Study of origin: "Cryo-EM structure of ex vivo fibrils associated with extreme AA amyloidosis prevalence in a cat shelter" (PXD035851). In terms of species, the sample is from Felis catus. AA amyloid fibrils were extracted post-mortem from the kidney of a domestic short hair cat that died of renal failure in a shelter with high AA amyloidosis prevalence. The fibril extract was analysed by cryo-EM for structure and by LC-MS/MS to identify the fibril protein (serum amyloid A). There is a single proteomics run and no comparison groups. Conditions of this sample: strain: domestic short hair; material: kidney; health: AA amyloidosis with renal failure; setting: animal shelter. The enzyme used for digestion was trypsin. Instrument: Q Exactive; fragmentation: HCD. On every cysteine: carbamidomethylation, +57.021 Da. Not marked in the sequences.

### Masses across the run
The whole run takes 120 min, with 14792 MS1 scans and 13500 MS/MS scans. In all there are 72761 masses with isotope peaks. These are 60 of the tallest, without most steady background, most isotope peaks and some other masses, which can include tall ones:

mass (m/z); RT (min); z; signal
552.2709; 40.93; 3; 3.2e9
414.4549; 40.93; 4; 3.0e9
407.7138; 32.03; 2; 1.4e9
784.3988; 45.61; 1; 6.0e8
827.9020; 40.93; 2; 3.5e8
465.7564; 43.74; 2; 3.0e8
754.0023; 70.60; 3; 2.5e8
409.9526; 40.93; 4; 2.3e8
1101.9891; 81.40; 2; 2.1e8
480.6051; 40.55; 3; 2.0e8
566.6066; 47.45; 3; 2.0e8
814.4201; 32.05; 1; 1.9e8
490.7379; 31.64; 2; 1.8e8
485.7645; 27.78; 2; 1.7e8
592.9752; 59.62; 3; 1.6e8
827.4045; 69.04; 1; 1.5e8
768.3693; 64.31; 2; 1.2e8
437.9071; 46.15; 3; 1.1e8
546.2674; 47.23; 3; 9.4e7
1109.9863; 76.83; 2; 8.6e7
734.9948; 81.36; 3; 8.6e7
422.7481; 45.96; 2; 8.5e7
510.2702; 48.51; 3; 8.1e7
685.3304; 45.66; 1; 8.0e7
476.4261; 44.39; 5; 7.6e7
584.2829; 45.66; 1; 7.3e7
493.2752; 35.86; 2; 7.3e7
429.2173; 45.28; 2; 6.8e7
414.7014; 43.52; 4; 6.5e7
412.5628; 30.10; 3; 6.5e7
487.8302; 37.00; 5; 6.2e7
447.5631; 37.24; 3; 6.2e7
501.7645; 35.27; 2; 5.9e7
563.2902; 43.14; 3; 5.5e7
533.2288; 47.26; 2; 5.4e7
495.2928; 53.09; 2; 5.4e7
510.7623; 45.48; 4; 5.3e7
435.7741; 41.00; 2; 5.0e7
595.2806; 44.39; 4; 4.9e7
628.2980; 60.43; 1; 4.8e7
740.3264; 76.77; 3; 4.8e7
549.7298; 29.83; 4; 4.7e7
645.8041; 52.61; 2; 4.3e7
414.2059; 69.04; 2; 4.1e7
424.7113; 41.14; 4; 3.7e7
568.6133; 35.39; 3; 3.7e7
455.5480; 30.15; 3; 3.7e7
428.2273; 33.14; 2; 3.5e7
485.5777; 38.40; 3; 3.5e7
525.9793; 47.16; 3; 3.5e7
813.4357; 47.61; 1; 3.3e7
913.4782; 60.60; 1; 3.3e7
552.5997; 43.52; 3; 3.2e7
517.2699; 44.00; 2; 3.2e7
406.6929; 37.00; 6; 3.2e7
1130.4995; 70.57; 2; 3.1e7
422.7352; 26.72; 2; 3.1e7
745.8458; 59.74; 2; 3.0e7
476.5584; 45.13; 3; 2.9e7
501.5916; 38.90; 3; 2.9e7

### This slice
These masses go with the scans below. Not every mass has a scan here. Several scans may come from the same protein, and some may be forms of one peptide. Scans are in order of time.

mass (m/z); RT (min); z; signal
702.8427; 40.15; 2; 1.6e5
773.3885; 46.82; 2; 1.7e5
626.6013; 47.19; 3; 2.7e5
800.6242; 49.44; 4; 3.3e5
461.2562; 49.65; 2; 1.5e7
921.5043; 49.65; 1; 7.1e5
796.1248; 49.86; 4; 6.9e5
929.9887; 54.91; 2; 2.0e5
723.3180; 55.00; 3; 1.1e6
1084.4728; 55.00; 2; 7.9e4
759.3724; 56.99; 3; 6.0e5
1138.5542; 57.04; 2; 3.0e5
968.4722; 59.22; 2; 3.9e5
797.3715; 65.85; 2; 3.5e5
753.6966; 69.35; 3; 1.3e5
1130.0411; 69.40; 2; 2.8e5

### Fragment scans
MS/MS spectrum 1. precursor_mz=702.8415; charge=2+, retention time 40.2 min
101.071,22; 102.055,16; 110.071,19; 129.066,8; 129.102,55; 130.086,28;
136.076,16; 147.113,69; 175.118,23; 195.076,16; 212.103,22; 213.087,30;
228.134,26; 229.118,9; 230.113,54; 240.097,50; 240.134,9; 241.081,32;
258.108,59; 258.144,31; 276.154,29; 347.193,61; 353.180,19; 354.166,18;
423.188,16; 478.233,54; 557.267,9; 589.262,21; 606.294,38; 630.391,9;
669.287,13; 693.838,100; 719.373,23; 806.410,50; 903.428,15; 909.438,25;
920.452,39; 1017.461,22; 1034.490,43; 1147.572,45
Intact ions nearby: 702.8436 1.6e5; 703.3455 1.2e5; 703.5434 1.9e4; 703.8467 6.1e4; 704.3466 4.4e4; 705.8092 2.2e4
What it could be:
  QELNNSLQMAEK	confident
Protein: Clusterin (CLU, A0ABI7ZKA1)
Interpreted peaks: 101.07 a1; 102.06 imm E; 129.10 y1-H2O; 130.09 y1-NH3; 147.11 y1; 228.13 int LN; 230.11 a2; 240.10 b2-H2O; 241.08 b2-NH3; 258.11 b2; 258.14 y2-H2O; 276.15 y2; 347.19 y3; 353.18 b3-H2O; 354.17 b3-NH3; 478.23 y4; 589.26 y5-NH3; 606.29 y5; 669.29 b6-NH3; 693.84 parent-H2O++; 719.37 y6; 806.41 y7; 903.43 y8-NH3; 909.44 b8-H2O; 920.45 y8; 1017.46 y9-NH3; 1034.49 y9; 1147.57 y10

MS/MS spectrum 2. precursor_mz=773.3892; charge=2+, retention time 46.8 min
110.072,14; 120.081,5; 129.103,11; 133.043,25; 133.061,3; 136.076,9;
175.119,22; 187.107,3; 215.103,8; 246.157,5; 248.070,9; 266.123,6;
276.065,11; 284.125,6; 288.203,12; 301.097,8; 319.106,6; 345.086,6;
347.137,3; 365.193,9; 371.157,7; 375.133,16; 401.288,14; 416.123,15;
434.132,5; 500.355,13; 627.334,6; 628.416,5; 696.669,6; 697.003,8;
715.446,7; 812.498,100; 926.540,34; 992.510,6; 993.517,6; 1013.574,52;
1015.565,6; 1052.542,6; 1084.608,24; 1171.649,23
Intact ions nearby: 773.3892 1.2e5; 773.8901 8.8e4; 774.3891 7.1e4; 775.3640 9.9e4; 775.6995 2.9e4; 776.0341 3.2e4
What it could be:
  VDCSASNPSQVLLR	confident
Protein: Clusterin (CLU, A0ABI7ZKA1)
Interpreted peaks: 133.04 imm C(cam); 175.12 y1; 187.11 a2; 215.10 b2; 248.07 int CS; 276.07 int DC; 288.20 y2; 301.10 int CSA-H2O; 319.11 int CSA; 347.14 a3; 375.13 b3; 401.29 y3; 434.13 int DCSA; 500.36 y4; 628.42 y5; 715.45 y6; 812.50 y7; 926.54 y8; 1013.57 y9; 1084.61 y10; 1171.65 y11

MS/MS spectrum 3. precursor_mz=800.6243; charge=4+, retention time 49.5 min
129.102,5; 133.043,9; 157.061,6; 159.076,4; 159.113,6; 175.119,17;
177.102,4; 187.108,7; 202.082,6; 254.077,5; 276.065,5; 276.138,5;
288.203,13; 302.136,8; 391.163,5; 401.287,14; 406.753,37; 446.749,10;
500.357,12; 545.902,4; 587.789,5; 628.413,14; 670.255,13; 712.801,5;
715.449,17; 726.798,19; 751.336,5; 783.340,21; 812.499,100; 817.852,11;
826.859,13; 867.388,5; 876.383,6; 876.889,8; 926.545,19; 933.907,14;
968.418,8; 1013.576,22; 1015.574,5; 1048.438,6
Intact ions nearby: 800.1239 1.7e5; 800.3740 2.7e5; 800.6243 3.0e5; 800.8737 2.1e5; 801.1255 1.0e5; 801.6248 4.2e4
What it could be:
  M(ox)KDQCDKCQEILSVDCSASNPSQVLLR picked at isotope +2	confident
Protein: Clusterin (CLU, A0ABI7ZKA1)
Interpreted peaks: 133.04 imm C(cam); 159.08 int SA; 159.11 int SV-CO; 175.12 y1; 187.11 int SV; 202.08 int SN; 276.07 int CD; 276.14 b2; 288.20 y2; 302.14 int SVD; 391.16 b3; 401.29 y3; 406.75 y7++; 500.36 y4; 628.41 y5; 670.26 b10++; 715.45 y6; 726.80 b11++; 783.34 b12++; 812.50 y7; 817.85 b13-H2O++; 826.86 b13++; 867.39 b14-H2O++; 876.38 b14++; 876.89 b14++ 13C; 926.55 y8; 933.91 b15++; 1013.58 y9; 1048.44 b17-H2O++

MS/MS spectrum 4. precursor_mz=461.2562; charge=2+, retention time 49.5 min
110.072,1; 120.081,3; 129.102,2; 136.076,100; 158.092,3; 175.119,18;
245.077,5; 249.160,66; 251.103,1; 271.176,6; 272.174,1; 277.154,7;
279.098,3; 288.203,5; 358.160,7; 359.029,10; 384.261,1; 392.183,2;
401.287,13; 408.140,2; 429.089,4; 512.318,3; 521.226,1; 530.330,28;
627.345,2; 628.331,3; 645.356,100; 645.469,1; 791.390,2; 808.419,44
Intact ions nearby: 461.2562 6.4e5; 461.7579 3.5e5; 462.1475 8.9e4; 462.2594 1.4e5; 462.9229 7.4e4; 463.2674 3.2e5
What it could be:
  LYDELLR	confident
Protein: Clusterin (CLU, A0ABI7ZKA1)
Interpreted peaks: 136.08 imm Y; 158.09 y1-NH3; 175.12 y1; 245.08 int DE; 249.16 a2; 251.10 int YD-CO; 271.18 y2-NH3; 277.15 b2; 279.10 int YD; 288.20 y2; 358.16 int DEL; 384.26 y3-NH3; 392.18 b3; 401.29 y3; 408.14 int YDE; 512.32 y4-H2O; 521.23 b4; 530.33 y4; 627.35 y5-H2O; 628.33 y5-NH3; 645.36 y5; 791.39 y6-NH3; 808.42 y6

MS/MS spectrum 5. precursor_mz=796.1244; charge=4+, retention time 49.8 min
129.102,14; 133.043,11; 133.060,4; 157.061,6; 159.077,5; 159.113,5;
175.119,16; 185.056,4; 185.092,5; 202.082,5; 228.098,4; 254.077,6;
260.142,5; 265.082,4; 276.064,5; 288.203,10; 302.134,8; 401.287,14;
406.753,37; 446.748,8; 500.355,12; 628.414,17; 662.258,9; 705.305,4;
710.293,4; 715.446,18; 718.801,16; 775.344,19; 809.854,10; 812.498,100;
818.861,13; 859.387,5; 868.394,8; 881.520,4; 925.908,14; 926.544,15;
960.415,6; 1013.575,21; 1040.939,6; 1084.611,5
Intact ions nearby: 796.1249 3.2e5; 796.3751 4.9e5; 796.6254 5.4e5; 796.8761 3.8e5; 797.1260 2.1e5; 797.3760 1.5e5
Against scan 2, the neutral mass is about 1635.70 Da heavier. Recurring here: that scan's y3, y4, y5, y6, y7, y8, y9 and y10.
What it could be:
  MKDQCDKCQEILSVDCSASNPSQVLLR	confident
Protein: Clusterin (CLU, A0ABI7ZKA1)
Interpreted peaks: 133.04 imm C(cam); 159.08 int SA; 175.12 y1; 185.09 int PS; 202.08 int SN; 260.14 b2; 276.06 int CD; 288.20 y2; 302.13 int SVD; 401.29 y3; 406.75 y7++; 500.36 y4; 628.41 y5; 662.26 b10++; 710.29 b11-NH3++; 715.45 y6; 718.80 b11++; 775.34 b12++; 809.85 b13-H2O++; 812.50 y7; 818.86 b13++; 859.39 b14-H2O++; 868.39 b14++; 925.91 b15++; 926.54 y8; 1013.58 y9; 1084.61 y10

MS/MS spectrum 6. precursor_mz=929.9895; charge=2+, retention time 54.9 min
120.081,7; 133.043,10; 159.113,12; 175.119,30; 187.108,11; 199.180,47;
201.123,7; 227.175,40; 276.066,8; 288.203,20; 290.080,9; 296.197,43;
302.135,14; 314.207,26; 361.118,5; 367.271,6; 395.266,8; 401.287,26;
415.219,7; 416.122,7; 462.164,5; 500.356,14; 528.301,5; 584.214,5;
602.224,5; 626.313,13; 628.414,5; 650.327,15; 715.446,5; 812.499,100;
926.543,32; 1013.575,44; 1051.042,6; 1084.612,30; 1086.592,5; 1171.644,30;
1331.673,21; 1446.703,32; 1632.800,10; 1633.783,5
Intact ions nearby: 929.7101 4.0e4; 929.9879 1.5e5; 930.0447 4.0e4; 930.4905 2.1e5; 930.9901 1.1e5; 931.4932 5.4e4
Relative to scan 2, this peptide measures about 313.20 Da heavier. The peaks in common include that scan's y4, y5, y6, y7, y8, y9, y10 and y11. Shifted by that mass: scan 2's b2 to 528.30 (b5 here).
What it could be:
  ILSVDCSASNPSQVLLR	confident
Protein: Clusterin (CLU, A0ABI7ZKA1)
Interpreted peaks: 133.04 imm C(cam); 159.11 int SV-CO; 175.12 y1; 187.11 int SV; 199.18 a2; 201.12 int LS; 227.18 b2; 276.07 int DC; 288.20 y2; 296.20 b3-H2O; 302.14 int SVD; 314.21 b3; 395.27 b4-H2O; 401.29 y3; 415.22 int LSVD; 462.16 int SVDC; 500.36 y4; 528.30 b5; 628.41 y5; 715.45 y6; 812.50 y7; 926.54 y8; 1013.58 y9; 1084.61 y10; 1171.64 y11; 1331.67 y12; 1446.70 y13; 1632.80 y15

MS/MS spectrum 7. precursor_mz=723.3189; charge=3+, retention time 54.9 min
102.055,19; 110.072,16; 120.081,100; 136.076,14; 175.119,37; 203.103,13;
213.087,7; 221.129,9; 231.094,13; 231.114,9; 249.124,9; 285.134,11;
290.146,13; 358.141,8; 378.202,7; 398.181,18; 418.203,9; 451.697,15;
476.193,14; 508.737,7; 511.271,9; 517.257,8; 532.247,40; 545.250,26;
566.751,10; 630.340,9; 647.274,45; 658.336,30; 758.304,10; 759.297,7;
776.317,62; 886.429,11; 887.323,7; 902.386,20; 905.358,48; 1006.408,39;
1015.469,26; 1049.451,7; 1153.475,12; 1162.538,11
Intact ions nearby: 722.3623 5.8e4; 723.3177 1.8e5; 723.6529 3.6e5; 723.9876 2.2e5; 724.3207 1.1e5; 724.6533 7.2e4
What it could be:
  IPYHFPMEFTEEDNQDR	confident
Protein: Clusterin (CLU, A0ABI7ZKA1)
Interpreted peaks: 102.06 imm E; 110.07 imm H; 120.08 imm F; 136.08 imm Y; 175.12 y1; 221.13 int FT-CO; 231.11 int FT-H2O; 249.12 int FT; 285.13 int HF; 290.15 y2; 358.14 int PME; 398.18 int PYH; 418.20 y3; 511.27 b4; 532.25 y4; 545.25 int PYHF; 630.34 a5; 647.27 y5; 658.34 b5; 758.30 y6-H2O; 759.30 y6-NH3; 776.32 y6; 886.43 b7; 905.36 y7; 1006.41 y8; 1015.47 b8; 1153.48 y9; 1162.54 b9

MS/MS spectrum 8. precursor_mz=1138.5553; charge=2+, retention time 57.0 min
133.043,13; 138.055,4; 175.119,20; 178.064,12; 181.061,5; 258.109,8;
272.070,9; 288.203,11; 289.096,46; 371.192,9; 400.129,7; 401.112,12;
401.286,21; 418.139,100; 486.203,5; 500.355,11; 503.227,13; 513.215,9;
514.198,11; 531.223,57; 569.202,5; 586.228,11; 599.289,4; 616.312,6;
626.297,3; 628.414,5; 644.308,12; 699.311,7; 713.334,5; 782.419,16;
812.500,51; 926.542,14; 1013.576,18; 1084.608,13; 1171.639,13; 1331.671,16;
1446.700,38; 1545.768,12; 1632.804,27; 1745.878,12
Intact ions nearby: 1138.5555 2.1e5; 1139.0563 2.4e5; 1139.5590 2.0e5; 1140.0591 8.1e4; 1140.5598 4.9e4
Relative to scan 6, the neutral mass is about 417.13 Da heavier. Recurring here: scan 6's y7, y8, y9, y10, y11, y12, y13 and y15. Moved by the same mass: that scan's b2 to 644.31 (b5 here).
What it could be:
  CQEILSVDCSASNPSQVLLR	confident
Protein: Clusterin (CLU, A0ABI7ZKA1)
Interpreted peaks: 133.04 a1; 175.12 y1; 258.11 int QE; 272.07 b2-NH3; 288.20 y2; 289.10 b2; 371.19 int QEI; 400.13 b3-H2O; 401.11 b3-NH3; 401.29 y3; 418.14 b3; 500.36 y4; 503.23 a4; 513.22 b4-H2O; 514.20 b4-NH3; 531.22 b4; 616.31 a5; 626.30 b5-H2O; 628.41 y5; 644.31 b5; 713.33 b6-H2O; 812.50 y7; 926.54 y8; 1013.58 y9; 1084.61 y10; 1171.64 y11; 1331.67 y12; 1446.70 y13; 1545.77 y14; 1632.80 y15; 1745.88 y16

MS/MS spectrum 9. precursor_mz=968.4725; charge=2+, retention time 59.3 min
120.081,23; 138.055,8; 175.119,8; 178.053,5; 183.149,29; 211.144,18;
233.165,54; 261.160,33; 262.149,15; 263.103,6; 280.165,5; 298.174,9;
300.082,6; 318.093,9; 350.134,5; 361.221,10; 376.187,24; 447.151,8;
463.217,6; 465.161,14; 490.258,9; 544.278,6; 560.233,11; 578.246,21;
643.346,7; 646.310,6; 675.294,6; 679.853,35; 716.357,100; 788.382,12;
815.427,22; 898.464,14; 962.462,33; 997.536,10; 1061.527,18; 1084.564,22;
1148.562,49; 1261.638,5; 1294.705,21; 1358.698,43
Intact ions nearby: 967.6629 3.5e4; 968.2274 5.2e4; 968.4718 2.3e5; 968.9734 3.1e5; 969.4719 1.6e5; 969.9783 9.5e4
What it could be:
  LFDSDPISVM(ox)VPEEVSR	confident
Protein: Clusterin (CLU, A0ABI7ZKA1)
Interpreted peaks: 120.08 imm F; 175.12 y1; 183.15 int PI-CO; 211.14 int PI; 233.17 a2; 261.16 b2; 262.15 y2; 263.10 int FD; 280.17 int PIS-H2O; 298.17 int PIS; 300.08 int DSD-H2O; 318.09 int DSD; 350.13 int FDS; 361.22 y3; 376.19 b3; 463.22 b4; 465.16 int FDSD; 490.26 y4; 544.28 int PISVM(ox); 560.23 b5-H2O; 578.25 b5; 643.35 int PISVM(ox)V; 675.29 b6; 679.85 y12++; 716.36 y6; 788.38 b7; 815.43 y7; 898.46 y8-CH4SO; 962.46 y8; 997.54 y9-CH4SO; 1061.53 y9; 1084.56 y10-CH4SO; 1148.56 y10; 1261.64 y11; 1294.71 y12-CH4SO; 1358.70 y12

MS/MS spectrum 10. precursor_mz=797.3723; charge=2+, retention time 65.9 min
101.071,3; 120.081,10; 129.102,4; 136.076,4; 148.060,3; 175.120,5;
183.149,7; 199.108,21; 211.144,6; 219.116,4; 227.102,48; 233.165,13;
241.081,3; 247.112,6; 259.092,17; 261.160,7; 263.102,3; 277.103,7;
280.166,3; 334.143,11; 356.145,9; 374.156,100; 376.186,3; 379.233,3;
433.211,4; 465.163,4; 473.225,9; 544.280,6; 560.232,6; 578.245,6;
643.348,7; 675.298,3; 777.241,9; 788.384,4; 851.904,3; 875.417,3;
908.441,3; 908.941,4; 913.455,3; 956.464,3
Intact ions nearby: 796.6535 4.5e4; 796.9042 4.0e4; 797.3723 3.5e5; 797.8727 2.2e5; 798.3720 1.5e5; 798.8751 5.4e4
Compared with scan 9, the neutral mass is about 342.20 Da lighter. The peaks in common include that scan's b2, b3, b5, b6 and b7. Shifted by that mass: that scan's y4 to 148.06 (y1 here), y6 to 374.16 (y3 here), y7 to 473.23 (y4 here).
What it could be:
  LFDSDPISVM(ox)VPEE	confident
Protein: Clusterin (CLU, A0ABI7ZKA1)
Interpreted peaks: 120.08 imm F; 148.06 y1; 183.15 int PI-CO; 199.11 int PE-CO; 211.14 int PI; 219.12 int VM(ox)-CO; 227.10 int PE; 233.17 a2; 247.11 int VM(ox); 259.09 y2-H2O; 261.16 b2; 263.10 int FD; 277.10 y2; 334.14 int SVM(ox); 356.15 y3-H2O; 374.16 y3; 376.19 b3; 433.21 int SVM(ox)V; 465.16 int FDSD; 473.23 y4; 544.28 int PISVM(ox); 560.23 b5-H2O; 578.25 b5; 643.35 int PISVM(ox)V; 675.30 b6; 788.38 b7; 875.42 b8; 956.46 b9-H2O

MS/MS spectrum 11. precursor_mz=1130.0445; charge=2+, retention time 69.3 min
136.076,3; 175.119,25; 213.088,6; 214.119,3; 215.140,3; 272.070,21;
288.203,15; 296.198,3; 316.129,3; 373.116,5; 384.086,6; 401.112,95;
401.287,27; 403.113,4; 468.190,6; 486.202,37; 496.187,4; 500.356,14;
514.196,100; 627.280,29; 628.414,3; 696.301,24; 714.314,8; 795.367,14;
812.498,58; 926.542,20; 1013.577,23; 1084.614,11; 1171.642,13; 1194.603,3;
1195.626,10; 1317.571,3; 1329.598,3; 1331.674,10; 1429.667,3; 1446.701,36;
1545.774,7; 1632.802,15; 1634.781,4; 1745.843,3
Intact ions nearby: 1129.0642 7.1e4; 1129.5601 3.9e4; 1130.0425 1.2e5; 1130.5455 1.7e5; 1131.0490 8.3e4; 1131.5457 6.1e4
Relative to scan 8, this peptide measures about 17.02 Da lighter. Recurring here: scan 8's y8, y9, y10, y11, y12, y13, y14 and y15. Shifted by that mass: that scan's b2 to 272.07, b3 to 401.11, b4 to 514.20, b5 to 627.28.
What it could be:
  CQ(-nh3)EILSVDCSASNPSQVLLR	likely
Protein: Clusterin (CLU, A0ABI7ZKA1), if the peptide is right
Interpreted peaks: 175.12 y1; 272.07 b2; 288.20 y2; 373.12 a3; 384.09 b3-NH3; 401.11 b3; 401.29 y3; 486.20 a4; 496.19 b4-H2O; 500.36 y4; 514.20 b4; 627.28 b5; 628.41 y5; 696.30 b6-H2O; 714.31 b6; 795.37 b7-H2O; 812.50 y7; 926.54 y8; 1013.58 y9; 1084.61 y10; 1171.64 y11; 1331.67 y12; 1429.67 y13-NH3; 1446.70 y13; 1545.77 y14; 1632.80 y15

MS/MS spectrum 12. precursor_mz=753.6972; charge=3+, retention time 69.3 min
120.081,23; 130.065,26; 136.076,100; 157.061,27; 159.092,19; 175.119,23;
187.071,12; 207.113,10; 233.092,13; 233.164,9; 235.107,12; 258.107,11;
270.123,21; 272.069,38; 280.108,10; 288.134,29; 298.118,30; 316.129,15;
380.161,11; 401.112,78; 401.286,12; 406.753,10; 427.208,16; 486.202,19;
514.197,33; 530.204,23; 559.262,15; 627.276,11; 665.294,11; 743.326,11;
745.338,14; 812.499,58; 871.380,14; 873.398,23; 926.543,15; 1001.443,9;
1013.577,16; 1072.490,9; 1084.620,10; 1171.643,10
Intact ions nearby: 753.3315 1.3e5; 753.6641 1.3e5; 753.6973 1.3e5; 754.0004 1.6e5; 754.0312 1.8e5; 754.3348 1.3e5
Against scan 8, this peptide measures about 17.03 Da lighter. The peaks in common include scan 8's y1, y3, y7, y8, y9, y10 and y11. Moved by the same mass: scan 8's b2 to 272.07, b3 to 401.11, b4 to 514.20, b5 to 627.28.
What it could be:
  CQ(-nh3)EILSVDCSASNPSQVLLR	likely
Protein: Clusterin (CLU, A0ABI7ZKA1), if the peptide is right
Interpreted peaks: 175.12 y1; 272.07 b2; 401.11 b3; 401.29 y3; 406.75 y7++; 486.20 a4; 514.20 b4; 627.28 b5; 812.50 y7; 926.54 y8; 1013.58 y9; 1084.62 y10; 1171.64 y11

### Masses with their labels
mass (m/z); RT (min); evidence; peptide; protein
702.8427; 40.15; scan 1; QELNNSLQMAEK; CLU
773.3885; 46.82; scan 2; VDCSASNPSQVLLR; CLU
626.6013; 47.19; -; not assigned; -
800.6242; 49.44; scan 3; M(ox)KDQCDKCQEILSVDCSASNPSQVLLR picked at isotope +2; CLU
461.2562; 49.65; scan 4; LYDELLR; CLU
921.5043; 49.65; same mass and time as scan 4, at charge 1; LYDELLR; CLU
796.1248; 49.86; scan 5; MKDQCDKCQEILSVDCSASNPSQVLLR; CLU
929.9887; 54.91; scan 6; ILSVDCSASNPSQVLLR; CLU
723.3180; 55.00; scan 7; IPYHFPMEFTEEDNQDR; CLU
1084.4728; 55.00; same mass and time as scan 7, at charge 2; IPYHFPMEFTEEDNQDR; CLU
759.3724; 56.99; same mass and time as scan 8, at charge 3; CQEILSVDCSASNPSQVLLR; CLU
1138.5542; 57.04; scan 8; CQEILSVDCSASNPSQVLLR; CLU
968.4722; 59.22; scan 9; LFDSDPISVM(ox)VPEEVSR; CLU
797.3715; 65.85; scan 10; LFDSDPISVM(ox)VPEE; CLU
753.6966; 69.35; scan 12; CQ(-nh3)EILSVDCSASNPSQVLLR (uncertain); CLU, if the peptide is right
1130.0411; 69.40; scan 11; CQ(-nh3)EILSVDCSASNPSQVLLR (uncertain); CLU, if the peptide is right

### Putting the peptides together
- Scans 1, 2, 3, 4, 5, 6, 7, 8, 9 and 10: 9 peptides of Clusterin (CLU, A0ABI7ZKA1). These scans cover residues 275-291, 307-345, 349-355 and 418-434 of its 458 residues. Scans 11 and 12 may belong here too.